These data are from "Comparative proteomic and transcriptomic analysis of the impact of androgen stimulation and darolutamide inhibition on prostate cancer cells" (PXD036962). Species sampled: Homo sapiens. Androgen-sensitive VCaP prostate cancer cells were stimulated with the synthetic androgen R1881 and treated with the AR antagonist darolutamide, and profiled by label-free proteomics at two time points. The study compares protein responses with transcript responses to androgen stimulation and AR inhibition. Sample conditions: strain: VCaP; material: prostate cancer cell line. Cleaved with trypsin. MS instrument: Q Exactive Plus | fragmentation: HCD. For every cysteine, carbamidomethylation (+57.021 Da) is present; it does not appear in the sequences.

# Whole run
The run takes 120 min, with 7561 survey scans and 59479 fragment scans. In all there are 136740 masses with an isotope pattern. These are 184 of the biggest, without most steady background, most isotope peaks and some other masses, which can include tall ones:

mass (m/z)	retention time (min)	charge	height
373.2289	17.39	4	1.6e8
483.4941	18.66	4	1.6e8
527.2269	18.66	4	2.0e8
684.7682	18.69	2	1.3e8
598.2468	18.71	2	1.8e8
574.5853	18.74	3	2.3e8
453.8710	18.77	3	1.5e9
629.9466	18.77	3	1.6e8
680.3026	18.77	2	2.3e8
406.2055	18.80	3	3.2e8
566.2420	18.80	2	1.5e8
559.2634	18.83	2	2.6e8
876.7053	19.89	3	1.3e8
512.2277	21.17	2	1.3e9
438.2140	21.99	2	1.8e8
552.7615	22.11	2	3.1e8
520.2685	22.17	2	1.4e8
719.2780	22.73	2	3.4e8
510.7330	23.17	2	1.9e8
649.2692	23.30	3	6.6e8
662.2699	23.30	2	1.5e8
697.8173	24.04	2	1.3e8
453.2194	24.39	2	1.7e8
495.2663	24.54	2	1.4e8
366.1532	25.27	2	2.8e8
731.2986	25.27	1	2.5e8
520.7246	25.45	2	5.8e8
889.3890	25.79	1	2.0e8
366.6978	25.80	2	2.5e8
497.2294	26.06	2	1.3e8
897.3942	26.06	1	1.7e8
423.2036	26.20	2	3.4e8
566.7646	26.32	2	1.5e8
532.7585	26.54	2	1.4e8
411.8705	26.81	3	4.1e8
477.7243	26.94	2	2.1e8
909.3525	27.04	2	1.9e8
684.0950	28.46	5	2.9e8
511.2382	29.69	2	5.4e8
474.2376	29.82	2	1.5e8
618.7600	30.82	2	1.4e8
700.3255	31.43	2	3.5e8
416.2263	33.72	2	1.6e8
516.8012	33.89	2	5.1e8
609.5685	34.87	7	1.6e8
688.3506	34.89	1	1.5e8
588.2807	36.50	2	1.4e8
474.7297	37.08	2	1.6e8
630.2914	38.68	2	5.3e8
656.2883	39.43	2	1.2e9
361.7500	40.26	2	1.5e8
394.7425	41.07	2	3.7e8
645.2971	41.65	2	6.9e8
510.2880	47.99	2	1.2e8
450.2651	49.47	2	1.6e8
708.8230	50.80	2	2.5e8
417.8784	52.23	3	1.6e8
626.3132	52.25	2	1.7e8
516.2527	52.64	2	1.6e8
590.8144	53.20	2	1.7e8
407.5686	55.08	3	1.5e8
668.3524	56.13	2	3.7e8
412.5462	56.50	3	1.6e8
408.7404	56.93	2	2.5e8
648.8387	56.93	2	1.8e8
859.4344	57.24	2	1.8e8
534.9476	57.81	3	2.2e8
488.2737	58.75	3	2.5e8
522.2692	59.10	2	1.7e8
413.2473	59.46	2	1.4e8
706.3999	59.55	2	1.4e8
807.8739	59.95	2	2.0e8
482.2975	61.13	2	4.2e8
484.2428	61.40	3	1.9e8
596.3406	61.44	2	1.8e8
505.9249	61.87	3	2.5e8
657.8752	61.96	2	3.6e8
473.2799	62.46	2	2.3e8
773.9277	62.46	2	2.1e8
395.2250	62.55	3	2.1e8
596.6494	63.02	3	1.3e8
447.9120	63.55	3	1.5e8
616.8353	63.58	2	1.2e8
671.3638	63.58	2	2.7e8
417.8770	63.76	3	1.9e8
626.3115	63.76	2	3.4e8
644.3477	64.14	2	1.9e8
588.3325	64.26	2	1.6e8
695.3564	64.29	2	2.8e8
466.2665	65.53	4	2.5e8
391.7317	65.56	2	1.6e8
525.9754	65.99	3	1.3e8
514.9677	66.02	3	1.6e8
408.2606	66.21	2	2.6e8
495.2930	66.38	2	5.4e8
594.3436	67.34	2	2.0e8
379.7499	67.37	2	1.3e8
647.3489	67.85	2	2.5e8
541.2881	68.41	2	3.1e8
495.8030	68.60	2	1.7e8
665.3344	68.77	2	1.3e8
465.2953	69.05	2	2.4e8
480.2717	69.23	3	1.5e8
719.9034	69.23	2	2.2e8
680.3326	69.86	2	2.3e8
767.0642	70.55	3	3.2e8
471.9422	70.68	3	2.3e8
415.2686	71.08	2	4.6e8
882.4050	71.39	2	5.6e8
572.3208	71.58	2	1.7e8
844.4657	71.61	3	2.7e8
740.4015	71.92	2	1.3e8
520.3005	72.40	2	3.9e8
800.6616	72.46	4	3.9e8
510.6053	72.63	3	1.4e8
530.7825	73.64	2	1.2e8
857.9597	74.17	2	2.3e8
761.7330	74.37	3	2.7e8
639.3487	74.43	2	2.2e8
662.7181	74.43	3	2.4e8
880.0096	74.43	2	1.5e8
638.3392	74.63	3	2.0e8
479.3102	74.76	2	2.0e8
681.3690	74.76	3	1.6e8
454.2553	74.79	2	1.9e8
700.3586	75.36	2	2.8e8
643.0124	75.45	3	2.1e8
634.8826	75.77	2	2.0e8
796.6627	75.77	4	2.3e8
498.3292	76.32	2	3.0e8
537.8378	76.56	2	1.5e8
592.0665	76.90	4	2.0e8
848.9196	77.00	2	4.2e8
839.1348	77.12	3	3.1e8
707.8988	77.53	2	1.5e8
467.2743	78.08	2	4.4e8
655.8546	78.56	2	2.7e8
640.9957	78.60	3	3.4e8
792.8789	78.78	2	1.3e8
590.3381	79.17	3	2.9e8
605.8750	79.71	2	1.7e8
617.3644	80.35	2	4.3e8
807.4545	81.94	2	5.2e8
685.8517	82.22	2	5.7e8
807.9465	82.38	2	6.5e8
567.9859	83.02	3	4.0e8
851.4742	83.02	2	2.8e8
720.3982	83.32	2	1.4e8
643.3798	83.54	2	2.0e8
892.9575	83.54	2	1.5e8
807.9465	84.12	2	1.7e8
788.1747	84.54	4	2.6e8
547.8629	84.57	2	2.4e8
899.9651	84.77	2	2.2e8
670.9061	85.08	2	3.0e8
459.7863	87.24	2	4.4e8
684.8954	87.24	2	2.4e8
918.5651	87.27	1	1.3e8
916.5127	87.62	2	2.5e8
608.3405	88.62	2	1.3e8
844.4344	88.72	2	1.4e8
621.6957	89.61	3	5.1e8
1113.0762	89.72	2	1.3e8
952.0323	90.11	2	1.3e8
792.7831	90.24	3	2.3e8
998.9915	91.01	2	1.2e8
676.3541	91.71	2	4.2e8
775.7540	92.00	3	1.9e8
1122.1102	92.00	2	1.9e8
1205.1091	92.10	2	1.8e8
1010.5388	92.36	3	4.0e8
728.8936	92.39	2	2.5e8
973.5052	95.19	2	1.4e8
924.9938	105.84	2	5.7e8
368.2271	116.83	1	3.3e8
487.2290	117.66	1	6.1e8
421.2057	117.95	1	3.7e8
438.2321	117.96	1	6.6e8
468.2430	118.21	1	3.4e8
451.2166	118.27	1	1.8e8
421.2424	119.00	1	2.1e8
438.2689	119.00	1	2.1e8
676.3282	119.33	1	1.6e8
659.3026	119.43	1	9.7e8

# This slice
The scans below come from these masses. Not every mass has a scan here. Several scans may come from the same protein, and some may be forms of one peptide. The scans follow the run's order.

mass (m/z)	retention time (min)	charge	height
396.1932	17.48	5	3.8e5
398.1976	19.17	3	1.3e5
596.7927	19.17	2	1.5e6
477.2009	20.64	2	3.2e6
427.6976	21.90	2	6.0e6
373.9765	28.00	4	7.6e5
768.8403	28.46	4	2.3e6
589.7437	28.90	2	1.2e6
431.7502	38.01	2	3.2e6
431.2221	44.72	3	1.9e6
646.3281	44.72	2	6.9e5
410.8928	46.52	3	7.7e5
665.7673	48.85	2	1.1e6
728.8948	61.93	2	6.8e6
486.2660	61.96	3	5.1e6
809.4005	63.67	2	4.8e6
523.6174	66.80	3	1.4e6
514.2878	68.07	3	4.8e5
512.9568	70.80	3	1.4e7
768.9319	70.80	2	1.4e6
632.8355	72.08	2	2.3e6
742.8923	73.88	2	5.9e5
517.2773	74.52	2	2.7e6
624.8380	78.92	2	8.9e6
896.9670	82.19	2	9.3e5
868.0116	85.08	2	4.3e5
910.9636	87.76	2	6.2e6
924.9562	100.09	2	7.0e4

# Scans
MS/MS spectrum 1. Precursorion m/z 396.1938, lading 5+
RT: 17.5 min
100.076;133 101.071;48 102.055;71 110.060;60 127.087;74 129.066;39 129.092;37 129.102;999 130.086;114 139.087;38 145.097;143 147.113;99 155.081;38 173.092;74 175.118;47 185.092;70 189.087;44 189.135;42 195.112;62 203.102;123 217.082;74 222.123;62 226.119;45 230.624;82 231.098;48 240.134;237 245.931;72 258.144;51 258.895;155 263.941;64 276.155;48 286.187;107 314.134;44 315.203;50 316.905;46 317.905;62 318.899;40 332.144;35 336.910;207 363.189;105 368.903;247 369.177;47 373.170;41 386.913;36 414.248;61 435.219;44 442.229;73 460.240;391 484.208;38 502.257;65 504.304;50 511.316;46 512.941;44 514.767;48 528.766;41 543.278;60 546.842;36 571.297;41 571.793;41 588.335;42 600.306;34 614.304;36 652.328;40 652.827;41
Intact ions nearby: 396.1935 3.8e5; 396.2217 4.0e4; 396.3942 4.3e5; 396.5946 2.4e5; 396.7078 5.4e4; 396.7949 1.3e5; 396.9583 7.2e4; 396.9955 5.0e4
Fragment annotation:
m/z 147.11: y(1)
m/z 276.16: y(2)
m/z 363.19: y(3)
m/z 460.24: y(4)
m/z 230.62: y(4)++
m/z 588.34: y(5)
m/z 502.26: y(9)++
m/z 652.33: y(12)++
m/z 435.22: y(12)+++
m/z 173.09: b(2)
m/z 129.10: y(1)-H2O
m/z 130.09: y(1)-NH3
m/z 258.14: y(2)-H2O
m/z 442.23: y(4)-H2O
m/z 155.08: b(2)-H2O
m/z 145.10: a(2)
m/z 314.13: PSE internal
m/z 373.17: KEN(deam) internal
m/z 101.07: immonium Q
m/z 102.06: immonium E
m/z 652.83: y(12)++ 13C
Proposed sequence: ATEKEN(deam)GDKSEAQKPSEK
Certainty: probable, 90%
From: Hypoxia up-regulated protein 1 (HYOU1, Q9Y4L1)

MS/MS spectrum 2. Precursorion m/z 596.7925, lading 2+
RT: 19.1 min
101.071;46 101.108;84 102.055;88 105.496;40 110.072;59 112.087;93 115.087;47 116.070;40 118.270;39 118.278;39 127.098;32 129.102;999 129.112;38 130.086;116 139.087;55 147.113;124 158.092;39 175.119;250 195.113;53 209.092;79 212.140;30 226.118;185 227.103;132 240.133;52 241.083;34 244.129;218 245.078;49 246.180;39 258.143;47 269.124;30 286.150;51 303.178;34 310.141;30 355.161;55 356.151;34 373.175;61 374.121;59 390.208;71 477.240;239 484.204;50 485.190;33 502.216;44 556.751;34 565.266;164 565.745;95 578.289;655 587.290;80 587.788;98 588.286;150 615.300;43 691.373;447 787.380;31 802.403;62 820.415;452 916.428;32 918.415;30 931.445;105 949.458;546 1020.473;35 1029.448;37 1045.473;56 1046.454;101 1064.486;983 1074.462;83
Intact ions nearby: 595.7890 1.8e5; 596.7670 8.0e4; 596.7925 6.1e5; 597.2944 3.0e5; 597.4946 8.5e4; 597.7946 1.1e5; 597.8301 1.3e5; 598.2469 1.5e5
Fragment annotation:
m/z 175.12: y(1)
m/z 303.18: y(2)
m/z 390.21: y(3)
m/z 477.24: y(4)
m/z 578.29: y(5)
m/z 691.37: y(6)
m/z 820.42: y(7)
m/z 949.46: y(8)
m/z 1064.49: y(9)
m/z 244.13: b(2)
m/z 373.18: b(3)
m/z 502.22: b(4)
m/z 615.30: b(5)
m/z 158.09: y(1)-NH3
m/z 286.15: y(2)-NH3
m/z 802.40: y(7)-H2O
m/z 931.45: y(8)-H2O
m/z 226.12: b(2)-H2O
m/z 227.10: b(2)-NH3
m/z 355.16: b(3)-H2O
m/z 484.20: b(4)-H2O
m/z 485.19: b(4)-NH3
m/z 101.11: a(1)
m/z 587.79: precursor-H2O++
m/z 588.29: precursor-NH3++
m/z 245.08: DE internal
m/z 374.12: DEE internal
m/z 101.07: immonium Q
m/z 102.06: immonium E
m/z 112.09: immonium R-NH3
m/z 129.11: immonium R
Proposed sequence: KDEELTSSQR
Certainty: secure, 99%
From: Membrane-bound glycerophospholipid O-acyltransferase 2 (MBOAT2, Q6ZWT7)

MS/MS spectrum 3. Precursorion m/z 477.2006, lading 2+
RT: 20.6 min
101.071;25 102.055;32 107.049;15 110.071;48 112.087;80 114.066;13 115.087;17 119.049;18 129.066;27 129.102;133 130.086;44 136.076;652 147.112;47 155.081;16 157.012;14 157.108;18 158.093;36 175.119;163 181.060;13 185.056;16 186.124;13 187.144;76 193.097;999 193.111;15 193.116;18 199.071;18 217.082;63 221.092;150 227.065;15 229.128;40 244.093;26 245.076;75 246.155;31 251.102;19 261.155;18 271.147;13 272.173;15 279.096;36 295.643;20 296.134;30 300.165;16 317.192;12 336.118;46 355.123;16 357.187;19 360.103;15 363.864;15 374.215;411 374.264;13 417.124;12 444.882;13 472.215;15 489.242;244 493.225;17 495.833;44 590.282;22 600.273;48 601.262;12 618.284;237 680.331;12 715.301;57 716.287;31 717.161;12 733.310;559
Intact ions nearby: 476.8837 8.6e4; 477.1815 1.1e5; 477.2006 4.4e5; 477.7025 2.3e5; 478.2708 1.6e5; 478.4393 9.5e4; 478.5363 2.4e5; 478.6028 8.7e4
Fragment annotation:
m/z 175.12: y(1)
m/z 246.16: y(2)
m/z 317.19: y(3)
m/z 374.22: y(4)
m/z 489.24: y(5)
m/z 618.28: y(6)
m/z 733.31: y(7)
m/z 221.09: b(2)
m/z 336.12: b(3)
m/z 157.11: y(1)-H2O
m/z 158.09: y(1)-NH3
m/z 229.13: y(2)-NH3
m/z 300.17: y(3)-NH3
m/z 357.19: y(4)-NH3
m/z 472.22: y(5)-NH3
m/z 600.27: y(6)-H2O
m/z 601.26: y(6)-NH3
m/z 715.30: y(7)-H2O
m/z 716.29: y(7)-NH3
m/z 193.10: a(2)
m/z 101.07: GA-CO internal
m/z 129.07: GA internal
m/z 217.08: DE-CO internal
m/z 227.07: DE-H2O internal
m/z 244.09: N(deam)GA internal
m/z 245.08: DE internal
m/z 251.10: YD-CO internal
m/z 279.10: YD internal
m/z 360.10: DEN(deam) internal
m/z 417.12: DEN(deam)G internal
m/z 102.06: immonium E
m/z 112.09: immonium R-NH3
m/z 136.08: immonium Y
Proposed sequence: GYDEN(deam)GAAR
Certainty: secure, 99%
From: Membrane-bound glycerophospholipid O-acyltransferase 2 (MBOAT2, Q6ZWT7)

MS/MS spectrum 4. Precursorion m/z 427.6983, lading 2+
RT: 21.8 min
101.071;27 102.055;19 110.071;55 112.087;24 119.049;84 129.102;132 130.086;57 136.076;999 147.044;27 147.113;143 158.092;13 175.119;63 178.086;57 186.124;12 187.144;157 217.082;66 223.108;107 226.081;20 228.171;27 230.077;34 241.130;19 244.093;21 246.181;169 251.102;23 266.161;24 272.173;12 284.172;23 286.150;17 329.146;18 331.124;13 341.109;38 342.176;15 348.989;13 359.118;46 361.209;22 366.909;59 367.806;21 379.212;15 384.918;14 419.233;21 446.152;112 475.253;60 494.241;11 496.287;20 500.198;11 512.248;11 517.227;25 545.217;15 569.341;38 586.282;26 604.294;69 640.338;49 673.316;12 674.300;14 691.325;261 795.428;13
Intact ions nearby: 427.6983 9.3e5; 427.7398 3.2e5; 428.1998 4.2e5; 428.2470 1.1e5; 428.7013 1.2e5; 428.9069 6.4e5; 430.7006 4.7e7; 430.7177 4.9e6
Fragment annotation:
m/z 147.11: y(1)
m/z 246.18: y(2)
m/z 361.21: y(3)
m/z 475.25: y(4)
m/z 604.29: y(5)
m/z 691.33: y(6)
m/z 251.10: b(2)
m/z 129.10: y(1)-H2O
m/z 130.09: y(1)-NH3
m/z 228.17: y(2)-H2O
m/z 586.28: y(5)-H2O
m/z 673.32: y(6)-H2O
m/z 674.30: y(6)-NH3
m/z 223.11: a(2)
m/z 217.08: SE internal
m/z 226.08: EN-H2O internal
m/z 230.08: ND internal
m/z 244.09: EN internal
m/z 329.15: NDV internal
m/z 331.12: SEN internal
m/z 341.11: END-H2O internal
m/z 359.12: END internal
m/z 446.15: SEND internal
m/z 102.06: immonium E
m/z 136.08: immonium Y
Proposed sequence: YSENDVK
Certainty: secure, 99%
From: Calpain-7 (CAPN7, Q9Y6W3)

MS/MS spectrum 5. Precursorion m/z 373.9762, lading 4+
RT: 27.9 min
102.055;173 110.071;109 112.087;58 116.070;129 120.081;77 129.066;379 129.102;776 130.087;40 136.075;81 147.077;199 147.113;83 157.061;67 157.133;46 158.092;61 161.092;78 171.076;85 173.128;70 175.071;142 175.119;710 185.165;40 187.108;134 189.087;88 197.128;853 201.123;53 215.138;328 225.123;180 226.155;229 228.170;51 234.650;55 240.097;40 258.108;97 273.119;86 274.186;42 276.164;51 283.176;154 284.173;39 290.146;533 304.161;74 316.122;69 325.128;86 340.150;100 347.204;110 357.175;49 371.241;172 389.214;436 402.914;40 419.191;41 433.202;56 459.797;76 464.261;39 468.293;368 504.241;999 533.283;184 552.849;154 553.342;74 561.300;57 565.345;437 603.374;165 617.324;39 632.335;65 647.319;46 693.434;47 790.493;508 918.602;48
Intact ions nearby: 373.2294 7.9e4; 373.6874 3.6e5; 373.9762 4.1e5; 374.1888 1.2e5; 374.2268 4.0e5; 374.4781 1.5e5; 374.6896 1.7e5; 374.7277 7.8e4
Fragment annotation:
m/z 175.12: y(1)
m/z 274.19: y(2)
m/z 371.24: y(3)
m/z 468.29: y(4)
m/z 234.65: y(4)++
m/z 565.35: y(5)
m/z 283.18: y(5)++
m/z 693.43: y(6)
m/z 790.49: y(7)
m/z 918.60: y(8)
m/z 459.80: y(8)++
m/z 552.85: y(10)++
m/z 603.37: y(11)++
m/z 201.12: b(2)
m/z 158.09: y(1)-NH3
m/z 173.13: a(2)
m/z 112.09: immonium R-NH3
Proposed sequence: ISSTSVKPKPPPVR
Certainty: secure, 99%
From: Calpain-7 (CAPN7, Q9Y6W3)

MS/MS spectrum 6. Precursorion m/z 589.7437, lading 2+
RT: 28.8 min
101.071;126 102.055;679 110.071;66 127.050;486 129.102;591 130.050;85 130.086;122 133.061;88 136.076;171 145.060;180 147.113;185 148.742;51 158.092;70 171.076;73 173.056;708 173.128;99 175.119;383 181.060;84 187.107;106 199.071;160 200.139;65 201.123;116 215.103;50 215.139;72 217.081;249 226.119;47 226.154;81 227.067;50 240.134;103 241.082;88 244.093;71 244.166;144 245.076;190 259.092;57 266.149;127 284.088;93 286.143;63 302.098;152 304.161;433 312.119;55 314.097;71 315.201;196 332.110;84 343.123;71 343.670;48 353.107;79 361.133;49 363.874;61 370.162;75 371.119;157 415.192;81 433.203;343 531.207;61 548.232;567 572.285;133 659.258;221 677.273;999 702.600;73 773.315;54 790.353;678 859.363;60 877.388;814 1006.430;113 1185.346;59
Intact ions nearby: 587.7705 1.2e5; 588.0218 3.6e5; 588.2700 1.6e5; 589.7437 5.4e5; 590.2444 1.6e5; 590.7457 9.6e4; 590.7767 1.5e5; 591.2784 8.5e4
Fragment annotation:
m/z 175.12: y(1)
m/z 304.16: y(2)
m/z 433.20: y(3)
m/z 548.23: y(4)
m/z 677.27: y(5)
m/z 790.35: y(6)
m/z 877.39: y(7)
m/z 1006.43: y(8)
m/z 173.06: b(2)
m/z 302.10: b(3)
m/z 158.09: y(1)-NH3
m/z 415.19: y(3)-H2O
m/z 531.21: y(4)-NH3
m/z 659.26: y(5)-H2O
m/z 284.09: b(3)-H2O
m/z 371.12: b(4)-H2O
m/z 145.06: a(2)
m/z 173.13: SL-CO internal
m/z 199.07: ES-H2O internal
m/z 201.12: SL internal
m/z 217.08: ES internal
m/z 227.07: DE-H2O internal
m/z 241.08: EE-H2O internal
m/z 245.08: DE internal
m/z 259.09: EE internal
m/z 314.10: DES-H2O internal
m/z 332.11: DES internal
m/z 102.06: immonium E
Proposed sequence: GDESLEDEER
Certainty: secure, 99%
From: Histone-lysine N-methyltransferase SETMAR (SETMAR, Q53H47)

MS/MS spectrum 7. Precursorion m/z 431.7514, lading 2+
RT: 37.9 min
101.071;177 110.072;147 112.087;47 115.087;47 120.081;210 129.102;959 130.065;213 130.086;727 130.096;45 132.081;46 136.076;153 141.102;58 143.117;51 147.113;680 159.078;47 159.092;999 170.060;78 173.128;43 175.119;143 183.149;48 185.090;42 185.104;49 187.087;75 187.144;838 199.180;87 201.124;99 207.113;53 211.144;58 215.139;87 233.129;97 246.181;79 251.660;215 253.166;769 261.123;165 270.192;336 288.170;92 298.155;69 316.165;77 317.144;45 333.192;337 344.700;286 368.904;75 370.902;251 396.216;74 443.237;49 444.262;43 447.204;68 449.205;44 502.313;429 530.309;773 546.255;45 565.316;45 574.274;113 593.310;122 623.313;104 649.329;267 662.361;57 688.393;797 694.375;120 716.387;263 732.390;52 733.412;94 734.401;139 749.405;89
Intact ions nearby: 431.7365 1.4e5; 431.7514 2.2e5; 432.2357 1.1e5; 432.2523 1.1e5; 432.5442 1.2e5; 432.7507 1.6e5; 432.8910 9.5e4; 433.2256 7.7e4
Fragment annotation:
m/z 175.12: y(1)
m/z 333.19: y(3)
m/z 593.31: y(5)
m/z 270.19: b(2)
m/z 530.31: b(4)
m/z 688.39: b(6)
m/z 344.70: b(6)++
m/z 316.17: y(3)-NH3
m/z 253.17: b(2)-NH3
m/z 112.09: immonium R-NH3
Proposed sequence: RLLM(ox)GTR
Certainty: uncertain, 45%
Next best: IPYRGTR (outside chance, 15%)
The fragments do not clearly separate these candidates.
From: Lysine-specific demethylase 4E (KDM4E, B2RXH2), if the peptide is right

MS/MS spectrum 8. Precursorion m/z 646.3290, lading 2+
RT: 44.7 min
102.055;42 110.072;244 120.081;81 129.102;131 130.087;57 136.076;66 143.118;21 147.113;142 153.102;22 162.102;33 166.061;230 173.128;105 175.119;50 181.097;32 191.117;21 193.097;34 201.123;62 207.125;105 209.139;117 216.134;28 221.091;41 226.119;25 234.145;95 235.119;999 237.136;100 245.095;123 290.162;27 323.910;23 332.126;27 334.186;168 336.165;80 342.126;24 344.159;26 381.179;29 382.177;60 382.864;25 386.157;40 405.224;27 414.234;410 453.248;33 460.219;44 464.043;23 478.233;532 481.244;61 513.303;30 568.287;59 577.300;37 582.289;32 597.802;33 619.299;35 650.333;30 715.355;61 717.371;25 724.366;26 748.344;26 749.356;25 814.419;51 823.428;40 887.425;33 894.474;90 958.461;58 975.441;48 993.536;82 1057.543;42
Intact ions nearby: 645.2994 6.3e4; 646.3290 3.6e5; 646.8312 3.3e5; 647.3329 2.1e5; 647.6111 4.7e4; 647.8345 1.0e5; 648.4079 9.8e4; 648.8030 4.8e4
Fragment annotation:
m/z 147.11: y(1)
m/z 234.15: y(2)
m/z 381.18: y(3)
m/z 478.23: y(4)
m/z 577.30: y(5)
m/z 724.37: y(6)
m/z 887.43: y(7)
m/z 958.46: y(8)
m/z 1057.54: y(9)
m/z 597.80: y(10)++
m/z 235.12: b(2)
m/z 334.19: b(3)
m/z 405.22: b(4)
m/z 568.29: b(5)
m/z 715.36: b(6)
m/z 814.42: b(7)
m/z 129.10: y(1)-H2O
m/z 130.09: y(1)-NH3
m/z 216.13: y(2)-H2O
m/z 414.23: y(4)-CH4SO
m/z 460.22: y(4)-H2O
m/z 513.30: y(5)-CH4SO
m/z 823.43: y(7)-CH4SO
m/z 894.47: y(8)-CH4SO
m/z 993.54: y(9)-CH4SO
m/z 207.13: a(2)
m/z 209.14: HV-CO internal
m/z 237.14: HV internal
m/z 245.10: PM(ox) internal
m/z 332.13: PM(ox)S internal
m/z 382.18: AYF internal
m/z 481.24: VAYF internal
m/z 110.07: immonium H
m/z 120.08: immonium F
m/z 136.08: immonium Y
Proposed sequence: PHVAYFVPM(ox)SK
Certainty: secure, 99%
From: Tyrosine--tRNA ligase, cytoplasmic (YARS1, P54577)

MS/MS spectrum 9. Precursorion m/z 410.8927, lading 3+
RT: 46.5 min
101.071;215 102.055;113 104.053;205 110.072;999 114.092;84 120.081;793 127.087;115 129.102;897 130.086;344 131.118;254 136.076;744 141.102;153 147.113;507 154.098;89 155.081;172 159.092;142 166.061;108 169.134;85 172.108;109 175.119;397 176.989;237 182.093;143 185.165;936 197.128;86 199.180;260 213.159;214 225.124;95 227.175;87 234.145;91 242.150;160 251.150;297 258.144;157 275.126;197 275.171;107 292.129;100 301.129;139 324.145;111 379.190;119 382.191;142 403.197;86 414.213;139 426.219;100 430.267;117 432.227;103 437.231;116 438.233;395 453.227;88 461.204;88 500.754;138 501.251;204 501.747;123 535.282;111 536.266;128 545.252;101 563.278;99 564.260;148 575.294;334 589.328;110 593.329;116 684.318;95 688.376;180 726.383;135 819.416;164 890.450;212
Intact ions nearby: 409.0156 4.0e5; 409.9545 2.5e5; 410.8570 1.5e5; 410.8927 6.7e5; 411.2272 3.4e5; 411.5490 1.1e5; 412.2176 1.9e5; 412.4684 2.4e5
Fragment annotation:
m/z 147.11: y(1)
m/z 275.17: y(2)
m/z 438.23: y(3)
m/z 575.29: y(4)
m/z 688.38: y(5)
m/z 819.42: y(6)
m/z 890.45: y(7)
m/z 213.16: b(2)
m/z 129.10: y(1)-H2O
m/z 130.09: y(1)-NH3
m/z 258.14: y(2)-NH3
m/z 501.25: y(8)-NH3++
m/z 185.17: a(2)
m/z 242.15: LQ internal
m/z 251.15: LH internal
m/z 292.13: YQ internal
m/z 301.13: HY internal
m/z 382.19: MLH internal
m/z 414.21: LHY internal
m/z 453.23: AMLH internal
m/z 545.25: MLHY internal
m/z 101.07: immonium Q
m/z 104.05: immonium M
m/z 110.07: immonium H
m/z 136.08: immonium Y
Proposed sequence: VLQAMLHYQK
Certainty: secure, 99%
From: Disheveled-associated activator of morphogenesis 1 (DAAM1, Q9Y4D1)

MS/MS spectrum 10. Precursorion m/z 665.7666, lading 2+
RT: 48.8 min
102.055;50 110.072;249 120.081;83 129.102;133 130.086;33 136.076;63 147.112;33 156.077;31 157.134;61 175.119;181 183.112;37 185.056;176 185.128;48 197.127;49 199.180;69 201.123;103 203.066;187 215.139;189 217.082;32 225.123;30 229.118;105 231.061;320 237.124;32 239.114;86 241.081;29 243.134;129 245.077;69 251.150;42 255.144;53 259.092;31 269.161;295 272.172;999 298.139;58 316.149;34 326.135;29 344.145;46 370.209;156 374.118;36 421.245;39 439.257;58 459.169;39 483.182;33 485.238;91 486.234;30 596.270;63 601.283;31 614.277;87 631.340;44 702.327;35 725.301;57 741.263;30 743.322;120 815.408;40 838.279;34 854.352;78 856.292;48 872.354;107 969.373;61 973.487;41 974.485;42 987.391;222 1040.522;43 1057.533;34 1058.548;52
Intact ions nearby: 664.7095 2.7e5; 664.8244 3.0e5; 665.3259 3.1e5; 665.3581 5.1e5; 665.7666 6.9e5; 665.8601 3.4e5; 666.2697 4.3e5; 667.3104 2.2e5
Fragment annotation:
m/z 269.16: y(2)
m/z 370.21: y(3)
m/z 485.24: y(4)
m/z 614.28: y(5)
m/z 743.32: y(6)
m/z 872.35: y(7)
m/z 987.39: y(8)
m/z 231.06: b(2)
m/z 344.15: b(3)
m/z 459.17: b(4)
m/z 251.15: y(2)-H2O
m/z 596.27: y(5)-H2O
m/z 854.35: y(7)-H2O
m/z 969.37: y(8)-H2O
m/z 326.14: b(3)-H2O
m/z 203.07: a(2)
m/z 316.15: a(3)
m/z 374.12: DEE internal
m/z 483.18: EDTH internal
m/z 102.06: immonium E
m/z 110.07: immonium H
Proposed sequence: DDLDEEEDTHL
Certainty: secure, 99%
From: Podocalyxin (PODXL, O00592)

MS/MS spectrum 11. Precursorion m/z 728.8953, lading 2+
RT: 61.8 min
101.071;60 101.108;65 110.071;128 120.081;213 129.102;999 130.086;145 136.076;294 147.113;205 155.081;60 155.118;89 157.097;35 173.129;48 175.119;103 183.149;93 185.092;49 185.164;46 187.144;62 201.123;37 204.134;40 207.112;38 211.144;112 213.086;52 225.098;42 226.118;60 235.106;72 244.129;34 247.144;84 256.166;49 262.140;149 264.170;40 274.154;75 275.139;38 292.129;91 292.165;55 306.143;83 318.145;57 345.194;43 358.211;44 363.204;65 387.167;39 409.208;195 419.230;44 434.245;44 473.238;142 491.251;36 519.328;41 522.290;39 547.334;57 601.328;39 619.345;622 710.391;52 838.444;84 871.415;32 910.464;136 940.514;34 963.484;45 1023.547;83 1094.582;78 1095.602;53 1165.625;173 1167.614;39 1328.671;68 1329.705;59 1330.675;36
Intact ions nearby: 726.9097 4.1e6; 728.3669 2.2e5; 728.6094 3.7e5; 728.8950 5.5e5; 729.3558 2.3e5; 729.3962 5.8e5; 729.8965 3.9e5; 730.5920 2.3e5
Fragment annotation:
m/z 147.11: y(1)
m/z 262.14: y(2)
m/z 409.21: y(3)
m/z 522.29: y(4)
m/z 619.35: y(5)
m/z 910.46: y(7)
m/z 1023.55: y(8)
m/z 1094.58: y(9)
m/z 1165.63: y(10)
m/z 1328.67: y(11)
m/z 292.17: b(2)
m/z 363.20: b(3)
m/z 434.25: b(4)
m/z 547.33: b(5)
m/z 710.39: b(6)
m/z 838.44: b(7)
m/z 129.10: y(1)-H2O
m/z 130.09: y(1)-NH3
m/z 244.13: y(2)-H2O
m/z 601.33: y(5)-H2O
m/z 274.15: b(2)-H2O
m/z 275.14: b(2)-NH3
m/z 345.19: b(3)-H2O
m/z 101.11: a(1)
m/z 264.17: a(2)
m/z 519.33: a(5)
m/z 183.15: PL-CO internal
m/z 207.11: YA-CO internal
m/z 211.14: PL internal
m/z 226.12: QP internal
m/z 235.11: YA internal
m/z 256.17: AAL internal
m/z 292.13: YQ internal
m/z 306.14: YAA internal
m/z 358.21: PLF internal
m/z 419.23: YAAL internal
m/z 473.24: PLFD internal
m/z 101.07: immonium Q
m/z 120.08: immonium F
m/z 136.08: immonium Y
Proposed sequence: KYAALYQPLFDK
Certainty: secure, 99%
From: Nucleosome assembly protein 1-like 4 (NAP1L4, Q99733)

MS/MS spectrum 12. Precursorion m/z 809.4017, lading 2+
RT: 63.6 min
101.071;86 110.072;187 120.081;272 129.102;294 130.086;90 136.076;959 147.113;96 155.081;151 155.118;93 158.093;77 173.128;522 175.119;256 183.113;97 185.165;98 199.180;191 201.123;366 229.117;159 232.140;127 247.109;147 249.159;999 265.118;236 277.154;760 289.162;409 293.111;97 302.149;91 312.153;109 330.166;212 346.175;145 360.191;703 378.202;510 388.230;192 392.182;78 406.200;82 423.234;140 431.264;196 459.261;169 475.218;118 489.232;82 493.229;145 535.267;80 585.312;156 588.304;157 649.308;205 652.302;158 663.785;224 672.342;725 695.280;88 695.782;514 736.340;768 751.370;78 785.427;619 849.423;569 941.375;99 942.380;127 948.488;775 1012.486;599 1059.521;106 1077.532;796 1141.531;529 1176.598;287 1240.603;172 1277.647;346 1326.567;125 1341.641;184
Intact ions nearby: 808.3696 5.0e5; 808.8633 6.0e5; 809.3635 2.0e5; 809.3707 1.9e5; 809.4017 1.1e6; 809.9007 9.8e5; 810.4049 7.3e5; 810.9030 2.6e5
Fragment annotation:
m/z 175.12: y(1)
m/z 232.14: y(2)
m/z 289.16: y(3)
m/z 388.23: y(4)
m/z 535.27: y(5)
m/z 649.31: y(6)
m/z 736.34: y(7)
m/z 849.42: y(8)
m/z 1012.49: y(9)
m/z 1141.53: y(10)
m/z 1240.60: y(11)
m/z 1341.64: y(12)
m/z 277.15: b(2)
m/z 378.20: b(3)
m/z 158.09: y(1)-NH3
m/z 585.31: y(6)-CH4SO
m/z 672.34: y(7)-CH4SO
m/z 785.43: y(8)-CH4SO
m/z 948.49: y(9)-CH4SO
m/z 1077.53: y(10)-CH4SO
m/z 1176.60: y(11)-CH4SO
m/z 1277.65: y(12)-CH4SO
m/z 360.19: b(3)-H2O
m/z 459.26: b(4)-H2O
m/z 588.30: b(5)-H2O
m/z 751.37: b(6)-H2O
m/z 249.16: a(2)
m/z 173.13: TV-CO internal
m/z 183.11: TV-H2O internal
m/z 201.12: TV internal
m/z 229.12: VE internal
m/z 247.11: M(ox)V internal
m/z 265.12: YT internal
m/z 293.11: EY internal
m/z 312.15: TVE-H2O internal
m/z 330.17: TVE internal
m/z 392.18: VEY internal
m/z 406.20: EYL internal
m/z 493.23: YTVE internal
m/z 136.08: immonium Y
Proposed sequence: LYTVEYLSNM(ox)VGGR
Certainty: secure, 99%
From: Bleomycin hydrolase (BLMH, Q13867)

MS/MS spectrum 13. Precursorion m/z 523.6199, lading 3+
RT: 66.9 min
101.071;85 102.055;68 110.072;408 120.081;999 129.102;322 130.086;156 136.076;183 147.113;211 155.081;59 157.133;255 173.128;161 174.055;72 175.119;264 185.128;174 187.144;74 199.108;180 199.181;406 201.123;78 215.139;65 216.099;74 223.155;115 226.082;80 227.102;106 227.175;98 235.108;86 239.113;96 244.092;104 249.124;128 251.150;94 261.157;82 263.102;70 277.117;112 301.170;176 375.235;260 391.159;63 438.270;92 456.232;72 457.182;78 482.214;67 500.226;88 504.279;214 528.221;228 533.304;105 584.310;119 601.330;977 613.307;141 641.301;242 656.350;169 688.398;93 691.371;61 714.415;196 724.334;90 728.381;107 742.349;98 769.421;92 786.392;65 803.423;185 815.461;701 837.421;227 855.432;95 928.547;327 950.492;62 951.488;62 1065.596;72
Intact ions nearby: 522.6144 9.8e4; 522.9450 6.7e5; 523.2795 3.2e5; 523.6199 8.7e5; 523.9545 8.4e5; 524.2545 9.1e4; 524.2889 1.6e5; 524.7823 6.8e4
Fragment annotation:
m/z 175.12: y(1)
m/z 375.24: y(3)
m/z 504.28: y(4)
m/z 601.33: y(5)
m/z 301.17: y(5)++
m/z 714.42: y(6)
m/z 815.46: y(7)
m/z 928.55: y(8)
m/z 1065.60: y(9)
m/z 533.30: y(9)++
m/z 728.38: y(12)++
m/z 185.13: b(2)
m/z 641.30: b(5)
m/z 855.43: b(7)
m/z 584.31: y(5)-NH3
m/z 837.42: b(7)-H2O
m/z 157.13: a(2)
m/z 613.31: a(5)
m/z 173.13: SL-CO internal
m/z 187.14: IT-CO internal
m/z 199.11: PE-CO internal
m/z 201.12: SL internal
m/z 215.14: IT internal
m/z 223.16: HI-CO internal
m/z 227.10: PE internal
m/z 239.11: TH internal
m/z 251.15: HI internal
m/z 391.16: AW(diox)T internal
m/z 457.18: W(diox)TH internal
m/z 528.22: AW(diox)TH internal
m/z 102.06: immonium E
m/z 110.07: immonium H
Proposed sequence: IAW(diox)THITIPESLR
Certainty: probable, 90%
From: Toll-interacting protein (TOLLIP, Q9H0E2)

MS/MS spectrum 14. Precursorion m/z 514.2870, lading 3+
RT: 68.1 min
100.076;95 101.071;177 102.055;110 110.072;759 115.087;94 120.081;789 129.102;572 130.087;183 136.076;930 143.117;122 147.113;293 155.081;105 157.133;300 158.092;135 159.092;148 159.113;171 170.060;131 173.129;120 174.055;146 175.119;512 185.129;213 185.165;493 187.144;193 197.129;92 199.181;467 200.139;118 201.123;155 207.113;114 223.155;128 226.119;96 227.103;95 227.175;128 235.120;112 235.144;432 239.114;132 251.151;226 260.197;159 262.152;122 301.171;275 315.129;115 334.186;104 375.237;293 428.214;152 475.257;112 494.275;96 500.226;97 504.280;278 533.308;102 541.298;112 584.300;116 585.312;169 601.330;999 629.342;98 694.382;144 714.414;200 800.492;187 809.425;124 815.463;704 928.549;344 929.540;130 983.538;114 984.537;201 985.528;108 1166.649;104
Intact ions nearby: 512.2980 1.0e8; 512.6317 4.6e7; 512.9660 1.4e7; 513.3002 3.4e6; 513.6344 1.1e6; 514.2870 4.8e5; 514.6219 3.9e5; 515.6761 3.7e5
Relative to scan 13, this peptide measures about 28.00 Da lighter. Shared peaks include scan 13's y(3), y(4), y(5), y(5)++, y(6), y(7), y(8) and y(9)++.
Fragment annotation:
m/z 175.12: y(1)
m/z 375.24: y(3)
m/z 504.28: y(4)
m/z 601.33: y(5)
m/z 301.17: y(5)++
m/z 714.41: y(6)
m/z 815.46: y(7)
m/z 928.55: y(8)
m/z 533.31: y(9)++
m/z 1166.65: y(10)
m/z 185.13: b(2)
m/z 158.09: y(1)-NH3
m/z 584.30: y(5)-NH3
m/z 809.43: b(7)-H2O
m/z 157.13: a(2)
m/z 500.23: AW(kyn)TH internal
m/z 102.06: immonium E
m/z 110.07: immonium H
m/z 159.09: immonium W
Proposed sequence: IAW(kyn)THITIPESLR
Certainty: probable, 90%
From: Toll-interacting protein (TOLLIP, Q9H0E2)

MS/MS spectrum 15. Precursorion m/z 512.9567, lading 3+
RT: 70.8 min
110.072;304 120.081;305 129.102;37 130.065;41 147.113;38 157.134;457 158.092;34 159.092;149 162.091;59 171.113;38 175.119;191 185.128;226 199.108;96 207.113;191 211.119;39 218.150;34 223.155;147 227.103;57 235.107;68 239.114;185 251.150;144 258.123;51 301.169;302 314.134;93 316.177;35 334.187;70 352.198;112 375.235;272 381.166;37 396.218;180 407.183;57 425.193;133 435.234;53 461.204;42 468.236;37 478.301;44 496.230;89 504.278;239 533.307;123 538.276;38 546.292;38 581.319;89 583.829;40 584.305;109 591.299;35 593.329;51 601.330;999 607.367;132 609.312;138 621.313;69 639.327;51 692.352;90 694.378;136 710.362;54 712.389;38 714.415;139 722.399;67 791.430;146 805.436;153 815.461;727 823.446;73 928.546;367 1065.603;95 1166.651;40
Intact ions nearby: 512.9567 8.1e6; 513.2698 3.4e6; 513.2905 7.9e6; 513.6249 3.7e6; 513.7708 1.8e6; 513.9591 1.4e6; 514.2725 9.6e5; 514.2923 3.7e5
Relative to scan 14, the neutral mass is about 3.99 Da lighter. Recurring here: that scan's y(4), y(5), y(5)++, y(6), y(7), y(8), y(9)++ and y(10).
Fragment annotation:
m/z 175.12: y(1)
m/z 375.24: y(3)
m/z 504.28: y(4)
m/z 601.33: y(5)
m/z 301.17: y(5)++
m/z 714.42: y(6)
m/z 815.46: y(7)
m/z 928.55: y(8)
m/z 1065.60: y(9)
m/z 533.31: y(9)++
m/z 1166.65: y(10)
m/z 583.83: y(10)++
m/z 712.39: y(12)++
m/z 185.13: b(2)
m/z 609.31: b(5)
m/z 722.40: b(6)
m/z 823.45: b(7)
m/z 158.09: y(1)-NH3
m/z 584.31: y(5)-NH3
m/z 591.30: b(5)-H2O
m/z 805.44: b(7)-H2O
m/z 157.13: a(2)
m/z 581.32: a(5)
m/z 199.11: PE-CO internal
m/z 211.12: TH-CO internal
m/z 223.16: HI-CO internal
m/z 227.10: PE internal
m/z 239.11: TH internal
m/z 251.15: HI internal
m/z 258.12: AW internal
m/z 314.13: PES internal
m/z 334.19: THI-H2O internal
m/z 352.20: THI internal
m/z 407.18: WTH-H2O internal
m/z 425.19: WTH internal
m/z 496.23: AWTH internal
m/z 538.28: WTHI internal
m/z 110.07: immonium H
m/z 159.09: immonium W
Proposed sequence: IAWTHITIPESLR
Certainty: secure, 99%
From: Toll-interacting protein (TOLLIP, Q9H0E2)
Another precursor seems to contribute: FSPTDFLAK [z=2] - y(1) 147.11, y(2) 218.15, b(2) 235.11, y(4) 478.30, y(5) 593.33, y(6) 694.38, y(7) 791.43

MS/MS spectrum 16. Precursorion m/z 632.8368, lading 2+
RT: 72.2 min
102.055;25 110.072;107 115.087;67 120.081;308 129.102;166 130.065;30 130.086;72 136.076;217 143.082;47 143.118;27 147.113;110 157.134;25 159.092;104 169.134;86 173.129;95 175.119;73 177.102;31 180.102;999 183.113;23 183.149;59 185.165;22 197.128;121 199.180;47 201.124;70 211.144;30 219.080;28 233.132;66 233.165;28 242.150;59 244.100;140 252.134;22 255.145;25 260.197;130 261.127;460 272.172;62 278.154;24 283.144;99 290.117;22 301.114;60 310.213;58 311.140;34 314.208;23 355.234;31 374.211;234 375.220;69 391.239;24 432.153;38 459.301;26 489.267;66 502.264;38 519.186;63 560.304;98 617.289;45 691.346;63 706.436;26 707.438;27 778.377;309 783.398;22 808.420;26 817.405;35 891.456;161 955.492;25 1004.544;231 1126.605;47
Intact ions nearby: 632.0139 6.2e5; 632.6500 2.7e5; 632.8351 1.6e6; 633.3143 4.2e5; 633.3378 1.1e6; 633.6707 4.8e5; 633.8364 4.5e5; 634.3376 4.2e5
Fragment annotation:
m/z 147.11: y(1)
m/z 260.20: y(2)
m/z 375.22: y(3)
m/z 489.27: y(4)
m/z 560.30: y(5)
m/z 691.35: y(6)
m/z 778.38: y(7)
m/z 891.46: y(8)
m/z 1004.54: y(9)
m/z 261.13: b(2)
m/z 374.21: b(3)
m/z 129.10: y(1)-H2O
m/z 130.09: y(1)-NH3
m/z 197.13: b(2)-CH4SO
m/z 310.21: b(3)-CH4SO
m/z 233.13: a(2)
m/z 290.12: SMA internal
m/z 301.11: AND internal
m/z 314.21: LIS internal
m/z 432.15: MAND internal
Proposed sequence: LM(ox)LISMANDLK
Certainty: secure, 99%
From: Dehydrogenase/reductase SDR family member 7 (DHRS7, Q9Y394)

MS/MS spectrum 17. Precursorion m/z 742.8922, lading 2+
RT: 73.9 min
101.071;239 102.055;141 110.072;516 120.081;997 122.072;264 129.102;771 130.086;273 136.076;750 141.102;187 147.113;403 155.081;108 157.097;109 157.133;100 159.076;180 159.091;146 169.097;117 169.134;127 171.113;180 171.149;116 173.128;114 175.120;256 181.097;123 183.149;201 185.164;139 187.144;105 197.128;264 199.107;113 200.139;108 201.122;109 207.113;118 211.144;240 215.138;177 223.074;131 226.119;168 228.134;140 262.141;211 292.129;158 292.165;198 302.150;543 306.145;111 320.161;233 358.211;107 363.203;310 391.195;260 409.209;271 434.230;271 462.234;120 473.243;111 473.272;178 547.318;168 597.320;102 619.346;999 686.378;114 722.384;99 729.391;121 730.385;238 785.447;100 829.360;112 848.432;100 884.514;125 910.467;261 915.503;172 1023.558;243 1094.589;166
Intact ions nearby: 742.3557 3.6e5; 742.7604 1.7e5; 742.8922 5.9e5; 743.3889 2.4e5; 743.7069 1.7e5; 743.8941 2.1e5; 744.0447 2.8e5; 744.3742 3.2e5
Relative to scan 11, the neutral mass is about 27.99 Da heavier. The peaks in common include scan 11's y(1), y(2), y(3), y(5), y(7), y(8) and y(9). Moved by the same mass: that scan's b(2) to 320.16, b(3) to 391.20, b(4) to 462.23.
Fragment annotation:
m/z 147.11: y(1)
m/z 262.14: y(2)
m/z 409.21: y(3)
m/z 619.35: y(5)
m/z 910.47: y(7)
m/z 1023.56: y(8)
m/z 1094.59: y(9)
m/z 157.10: b(1)
m/z 320.16: b(2)
m/z 391.20: b(3)
m/z 462.23: b(4)
m/z 130.09: y(1)-NH3
m/z 729.39: y(6)-H2O
m/z 730.39: y(6)-NH3
m/z 302.15: b(2)-H2O
m/z 848.43: b(7)-H2O
m/z 473.24: b(8)-H2O++
m/z 129.10: a(1)
m/z 292.17: a(2)
m/z 363.20: a(3)
m/z 183.15: PL-CO internal
m/z 211.14: PL internal
m/z 226.12: QP internal
m/z 292.13: YQ internal
m/z 306.15: YAA internal
m/z 358.21: PLF internal
m/z 101.07: immonium Q
m/z 120.08: immonium F
m/z 136.08: immonium Y
Proposed sequence: (fo)-KYAALYQPLFDK
Certainty: favoured, 80%
Next best: K(fo)YAALYQPLFDK (outside chance, 10%)
The fragments leave the site open.
From: Nucleosome assembly protein 1-like 4 (NAP1L4, Q99733)

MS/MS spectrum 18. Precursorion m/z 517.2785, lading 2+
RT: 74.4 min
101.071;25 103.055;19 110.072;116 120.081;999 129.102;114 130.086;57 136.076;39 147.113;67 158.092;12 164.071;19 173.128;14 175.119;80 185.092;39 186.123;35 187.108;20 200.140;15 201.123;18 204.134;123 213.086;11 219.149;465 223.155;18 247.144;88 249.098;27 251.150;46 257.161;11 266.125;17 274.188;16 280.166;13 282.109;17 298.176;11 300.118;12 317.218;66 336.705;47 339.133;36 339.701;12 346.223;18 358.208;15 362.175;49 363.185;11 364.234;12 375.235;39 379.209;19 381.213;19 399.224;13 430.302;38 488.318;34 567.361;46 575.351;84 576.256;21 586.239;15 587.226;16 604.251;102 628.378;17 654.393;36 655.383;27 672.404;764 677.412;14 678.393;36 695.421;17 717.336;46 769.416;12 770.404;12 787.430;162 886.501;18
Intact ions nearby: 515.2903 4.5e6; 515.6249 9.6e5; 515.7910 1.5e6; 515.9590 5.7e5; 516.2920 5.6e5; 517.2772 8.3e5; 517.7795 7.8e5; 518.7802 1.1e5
Fragment annotation:
m/z 147.11: y(1)
m/z 204.13: y(2)
m/z 317.22: y(3)
m/z 430.30: y(4)
m/z 567.36: y(5)
m/z 695.42: y(6)
m/z 339.13: b(2)
m/z 604.25: b(4)
m/z 717.34: b(5)
m/z 129.10: y(1)-H2O
m/z 130.09: y(1)-NH3
m/z 186.12: y(2)-H2O
m/z 187.11: y(2)-NH3
m/z 678.39: y(6)-NH3
m/z 339.70: y(6)-NH3++
m/z 586.24: b(4)-H2O
m/z 587.23: b(4)-NH3
m/z 164.07: a(1)
m/z 576.26: a(4)
m/z 223.16: HL-CO internal
m/z 251.15: HL internal
m/z 266.13: QH internal
m/z 364.23: HLL internal
m/z 379.21: QHL internal
m/z 101.07: immonium Q
m/z 110.07: immonium H
m/z 120.08: immonium F
m/z 136.08: immonium Y
Proposed sequence: (fo)-YFQHLLGK
Certainty: probable, 85%
From: Hypoxia up-regulated protein 1 (HYOU1, Q9Y4L1)

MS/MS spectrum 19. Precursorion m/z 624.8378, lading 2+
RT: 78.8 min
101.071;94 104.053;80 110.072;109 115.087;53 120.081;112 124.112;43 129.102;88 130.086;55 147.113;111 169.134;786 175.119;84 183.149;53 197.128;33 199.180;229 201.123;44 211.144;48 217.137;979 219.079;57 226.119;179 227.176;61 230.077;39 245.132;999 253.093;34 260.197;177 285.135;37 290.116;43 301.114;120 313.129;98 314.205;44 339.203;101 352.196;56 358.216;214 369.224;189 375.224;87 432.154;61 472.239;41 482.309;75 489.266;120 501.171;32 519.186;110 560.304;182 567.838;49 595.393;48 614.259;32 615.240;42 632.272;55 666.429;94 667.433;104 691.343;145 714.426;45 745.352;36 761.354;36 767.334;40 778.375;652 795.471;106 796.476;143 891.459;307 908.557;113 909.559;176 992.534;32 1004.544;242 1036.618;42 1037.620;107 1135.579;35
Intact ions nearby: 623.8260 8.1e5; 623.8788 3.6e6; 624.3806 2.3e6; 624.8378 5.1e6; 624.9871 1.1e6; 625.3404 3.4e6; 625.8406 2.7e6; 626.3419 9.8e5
Against scan 16, the neutral mass is about 16.00 Da lighter. The peaks in common include that scan's y(2), y(3), y(4), y(5), y(6), y(7), y(8) and y(9). Moved by the same mass: that scan's b(2) to 245.13, b(3) to 358.22.
Fragment annotation:
m/z 147.11: y(1)
m/z 260.20: y(2)
m/z 375.22: y(3)
m/z 489.27: y(4)
m/z 560.30: y(5)
m/z 691.34: y(6)
m/z 778.38: y(7)
m/z 891.46: y(8)
m/z 1004.54: y(9)
m/z 1135.58: y(10)
m/z 245.13: b(2)
m/z 358.22: b(3)
m/z 129.10: y(1)-H2O
m/z 130.09: y(1)-NH3
m/z 472.24: y(4)-NH3
m/z 761.35: y(7)-NH3
m/z 217.14: a(2)
m/z 199.18: LI-CO internal
m/z 201.12: IS internal
m/z 219.08: SM internal
m/z 227.18: LI internal
m/z 230.08: ND internal
m/z 290.12: SMA internal
m/z 301.11: AND internal
m/z 314.21: LIS internal
m/z 432.15: MAND internal
m/z 104.05: immonium M
Proposed sequence: LMLISMANDLK
Certainty: secure, 99%
From: Dehydrogenase/reductase SDR family member 7 (DHRS7, Q9Y394)
Another precursor seems to contribute: LPQLEALLPPR [z=2] - y(1) 175.12, b(2) 211.14, b(3) 339.20, y(3) 369.22, y(4) 482.31, y(5) 595.39, y(6) 666.43, y(7) 795.47, y(8) 908.56, y(9) 1036.62

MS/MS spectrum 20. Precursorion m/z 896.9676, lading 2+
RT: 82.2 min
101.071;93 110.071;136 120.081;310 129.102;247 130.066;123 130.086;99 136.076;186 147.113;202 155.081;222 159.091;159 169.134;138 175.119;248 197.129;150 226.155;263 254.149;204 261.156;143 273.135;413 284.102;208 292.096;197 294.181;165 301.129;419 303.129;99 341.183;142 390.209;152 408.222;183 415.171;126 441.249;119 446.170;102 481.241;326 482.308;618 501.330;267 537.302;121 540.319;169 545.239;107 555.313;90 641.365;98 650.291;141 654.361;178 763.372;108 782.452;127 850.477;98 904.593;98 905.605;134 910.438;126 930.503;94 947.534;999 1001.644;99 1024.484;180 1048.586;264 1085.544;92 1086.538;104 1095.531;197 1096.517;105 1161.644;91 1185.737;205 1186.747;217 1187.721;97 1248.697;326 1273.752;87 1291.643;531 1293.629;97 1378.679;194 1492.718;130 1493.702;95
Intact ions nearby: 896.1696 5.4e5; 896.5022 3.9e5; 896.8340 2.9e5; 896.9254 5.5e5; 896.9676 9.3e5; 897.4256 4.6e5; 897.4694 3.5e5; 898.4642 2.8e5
Fragment annotation:
m/z 147.11: y(1)
m/z 261.16: y(2)
m/z 408.22: y(3)
m/z 654.36: y(5)
m/z 850.48: y(7)
m/z 947.53: y(8)
m/z 1048.59: y(9)
m/z 1248.70: y(11)
m/z 292.10: b(3)
m/z 446.17: b(5)
m/z 545.24: b(6)
m/z 129.10: y(1)-H2O
m/z 130.09: y(1)-NH3
m/z 930.50: y(8)-NH3
m/z 481.24: b(6)-CH4SO
m/z 254.15: PGV internal
m/z 294.18: PPV internal
m/z 341.18: PGVS internal
m/z 441.25: PPVF internal
m/z 540.32: PPVFV internal
m/z 555.31: PGVSLT internal
m/z 120.08: immonium F
Proposed sequence: SGM(ox)PGVSLTPPVFVFNK
Certainty: secure, 99%
From: Transmembrane and coiled-coil domain protein 3 (TMCC3, Q9ULS5)
Another precursor seems to contribute: IRDNLGISTDNLTSPSPPVLIPPLR [z=3] - y(1) 175.12, y(4) 482.31, b(7) 782.45, y(8) 904.59, y(9) 1001.64, y(11) 1185.74

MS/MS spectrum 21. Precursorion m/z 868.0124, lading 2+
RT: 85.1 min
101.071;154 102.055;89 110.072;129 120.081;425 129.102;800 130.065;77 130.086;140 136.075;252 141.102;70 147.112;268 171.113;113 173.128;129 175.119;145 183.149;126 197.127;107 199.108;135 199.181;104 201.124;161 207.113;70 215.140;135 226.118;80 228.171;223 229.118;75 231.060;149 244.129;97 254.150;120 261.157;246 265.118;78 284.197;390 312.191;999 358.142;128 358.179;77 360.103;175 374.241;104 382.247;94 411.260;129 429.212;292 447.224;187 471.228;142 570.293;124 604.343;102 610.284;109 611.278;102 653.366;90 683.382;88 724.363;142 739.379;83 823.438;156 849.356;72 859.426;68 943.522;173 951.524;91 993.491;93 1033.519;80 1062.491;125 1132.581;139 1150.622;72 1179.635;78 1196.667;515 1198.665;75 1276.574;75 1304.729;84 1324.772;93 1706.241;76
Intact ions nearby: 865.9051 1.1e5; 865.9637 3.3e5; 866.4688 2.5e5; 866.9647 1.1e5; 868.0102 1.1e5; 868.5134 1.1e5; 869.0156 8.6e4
Fragment annotation:
m/z 147.11: y(1)
m/z 261.16: y(2)
m/z 374.24: y(3)
m/z 943.52: y(8)
m/z 1196.67: y(11)
m/z 1324.77: y(12)
m/z 199.11: b(2)
m/z 312.19: b(3)
m/z 411.26: b(4)
m/z 129.10: y(1)-H2O
m/z 130.09: y(1)-NH3
m/z 244.13: y(2)-NH3
m/z 1179.64: y(11)-NH3
m/z 171.11: a(2)
m/z 284.20: a(3)
m/z 254.15: PGV internal
m/z 358.14: PME internal
m/z 382.25: VKPG internal
m/z 471.23: PMEI internal
m/z 570.29: PMEIV internal
m/z 683.38: PMEIVL internal
m/z 102.06: immonium E
Proposed sequence: (fo)-VAIVKPGVPMEIVLNK
Certainty: probable, 90%
From: Hypoxia up-regulated protein 1 (HYOU1, Q9Y4L1)

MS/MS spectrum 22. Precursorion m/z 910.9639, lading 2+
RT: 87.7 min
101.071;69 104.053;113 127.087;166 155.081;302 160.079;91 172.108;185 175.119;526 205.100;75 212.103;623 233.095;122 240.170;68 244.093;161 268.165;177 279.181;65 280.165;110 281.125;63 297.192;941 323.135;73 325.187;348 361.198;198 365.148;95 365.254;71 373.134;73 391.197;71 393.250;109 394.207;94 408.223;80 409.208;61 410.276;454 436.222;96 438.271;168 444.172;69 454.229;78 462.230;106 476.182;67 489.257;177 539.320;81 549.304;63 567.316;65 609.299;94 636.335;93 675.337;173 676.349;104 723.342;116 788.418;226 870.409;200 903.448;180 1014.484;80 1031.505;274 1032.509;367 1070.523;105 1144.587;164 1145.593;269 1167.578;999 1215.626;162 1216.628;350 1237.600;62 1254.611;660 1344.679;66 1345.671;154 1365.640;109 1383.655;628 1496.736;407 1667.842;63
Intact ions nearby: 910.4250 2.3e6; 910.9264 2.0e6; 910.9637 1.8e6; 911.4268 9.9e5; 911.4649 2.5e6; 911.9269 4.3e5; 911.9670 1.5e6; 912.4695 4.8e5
Fragment annotation:
m/z 175.12: y(1)
m/z 462.23: y(4)
m/z 609.30: y(5)
m/z 723.34: y(6)
m/z 870.41: y(7)
m/z 1070.52: y(9)
m/z 1167.58: y(10)
m/z 1254.61: y(11)
m/z 1383.66: y(12)
m/z 1496.74: y(13)
m/z 155.08: b(2)
m/z 212.10: b(3)
m/z 325.19: b(4)
m/z 438.27: b(5)
m/z 567.32: b(6)
m/z 1365.64: y(12)-H2O
m/z 549.30: b(6)-H2O
m/z 636.34: b(7)-H2O
m/z 127.09: a(2)
m/z 297.19: a(4)
m/z 410.28: a(5)
m/z 539.32: a(6)
m/z 268.17: PGL internal
Proposed sequence: GPGLLESPSIFNFTADR
Certainty: secure, 99%
From: La-related protein 4B (LARP4B, Q92615)
Another precursor seems to contribute: MTDQEAIQDLWQWR [z=2] - b(2) 233.10, y(2) 361.20, b(4) 476.18, y(3) 489.26, y(4) 675.34, y(5) 788.42, y(6) 903.45, y(7) 1031.51, y(8) 1144.59, y(9) 1215.63

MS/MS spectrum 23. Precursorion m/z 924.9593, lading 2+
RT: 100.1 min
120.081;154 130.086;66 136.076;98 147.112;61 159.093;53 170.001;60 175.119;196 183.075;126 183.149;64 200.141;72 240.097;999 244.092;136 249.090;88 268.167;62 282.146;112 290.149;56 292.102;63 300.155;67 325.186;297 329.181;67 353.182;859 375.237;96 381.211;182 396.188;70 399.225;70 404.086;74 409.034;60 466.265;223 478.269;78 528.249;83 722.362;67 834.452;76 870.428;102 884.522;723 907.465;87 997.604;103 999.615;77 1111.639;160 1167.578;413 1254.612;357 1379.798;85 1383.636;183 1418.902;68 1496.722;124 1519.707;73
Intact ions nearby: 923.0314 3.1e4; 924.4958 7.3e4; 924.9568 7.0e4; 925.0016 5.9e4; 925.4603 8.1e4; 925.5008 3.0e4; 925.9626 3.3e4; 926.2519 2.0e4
Compared with scan 22, the neutral mass is about 27.99 Da heavier. Recurring here: that scan's y(1), y(10), y(11) and y(13). Moved by the same mass: that scan's b(2) to 183.08, b(3) to 240.10, b(4) to 353.18, b(5) to 466.27.
Fragment annotation:
m/z 175.12: y(1)
m/z 290.15: y(2)
m/z 1167.58: y(10)
m/z 1254.61: y(11)
m/z 1496.72: y(13)
m/z 183.08: b(2)
m/z 240.10: b(3)
m/z 353.18: b(4)
m/z 466.27: b(5)
m/z 325.19: a(4)
m/z 268.17: PGL internal
m/z 120.08: immonium F
Proposed sequence: (fo)-GPGLLESPSIFNFTADR
Certainty: probable, 85%
From: La-related protein 4B (LARP4B, Q92615)

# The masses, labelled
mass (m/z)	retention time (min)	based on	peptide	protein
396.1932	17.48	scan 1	ATEKEN(deam)GDKSEAQKPSEK	HYOU1
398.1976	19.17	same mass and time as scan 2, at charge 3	KDEELTSSQR	MBOAT2
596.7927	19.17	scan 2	KDEELTSSQR	MBOAT2
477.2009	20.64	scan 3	GYDEN(deam)GAAR	MBOAT2
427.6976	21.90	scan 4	YSENDVK	CAPN7
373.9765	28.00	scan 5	ISSTSVKPKPPPVR	CAPN7
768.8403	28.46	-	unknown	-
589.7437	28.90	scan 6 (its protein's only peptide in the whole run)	GDESLEDEER	SETMAR (rests on one peptide)
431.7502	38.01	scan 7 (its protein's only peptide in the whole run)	RLLM(ox)GTR (only a guess)	KDM4E, if the peptide is right (rests on one peptide)
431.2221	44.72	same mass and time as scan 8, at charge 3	PHVAYFVPM(ox)SK	YARS1
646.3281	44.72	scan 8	PHVAYFVPM(ox)SK	YARS1
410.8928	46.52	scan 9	VLQAMLHYQK	DAAM1
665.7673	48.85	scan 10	DDLDEEEDTHL	PODXL
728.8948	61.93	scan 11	KYAALYQPLFDK	NAP1L4
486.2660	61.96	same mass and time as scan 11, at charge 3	KYAALYQPLFDK	NAP1L4
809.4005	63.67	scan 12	LYTVEYLSNM(ox)VGGR	BLMH
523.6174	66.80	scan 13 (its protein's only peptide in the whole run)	IAW(diox)THITIPESLR	TOLLIP (rests on one peptide)
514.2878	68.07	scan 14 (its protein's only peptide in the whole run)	IAW(kyn)THITIPESLR	TOLLIP (rests on one peptide)
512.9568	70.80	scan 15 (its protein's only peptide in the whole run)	IAWTHITIPESLR	TOLLIP (rests on one peptide)
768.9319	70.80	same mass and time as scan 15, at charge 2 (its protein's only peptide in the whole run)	IAWTHITIPESLR	TOLLIP (rests on one peptide)
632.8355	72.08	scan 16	LM(ox)LISMANDLK	DHRS7
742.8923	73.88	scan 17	(fo)-KYAALYQPLFDK (site uncertain)	NAP1L4
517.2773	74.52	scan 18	(fo)-YFQHLLGK	HYOU1
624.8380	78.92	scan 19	LMLISMANDLK	DHRS7
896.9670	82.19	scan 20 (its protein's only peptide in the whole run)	SGM(ox)PGVSLTPPVFVFNK	TMCC3 (rests on one peptide)
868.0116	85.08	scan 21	(fo)-VAIVKPGVPMEIVLNK	HYOU1
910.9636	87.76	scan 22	GPGLLESPSIFNFTADR	LARP4B
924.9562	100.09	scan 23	(fo)-GPGLLESPSIFNFTADR	LARP4B

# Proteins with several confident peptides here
- Scans 1, 18 and 21: 3 peptides of Hypoxia up-regulated protein 1 (HYOU1, Q9Y4L1). These scans cover residues 47-62, 99-106 and 652-669 of its 999 residues.
- Scans 2 and 3: 2 peptides of Membrane-bound glycerophospholipid O-acyltransferase 2 (MBOAT2, Q6ZWT7). These scans cover residues 155-164 and 308-316 of its 520 residues.
- Scans 4 and 5: 2 peptides of Calpain-7 (CAPN7, Q9Y6W3). These scans cover residues 161-174 and 489-495 of its 813 residues.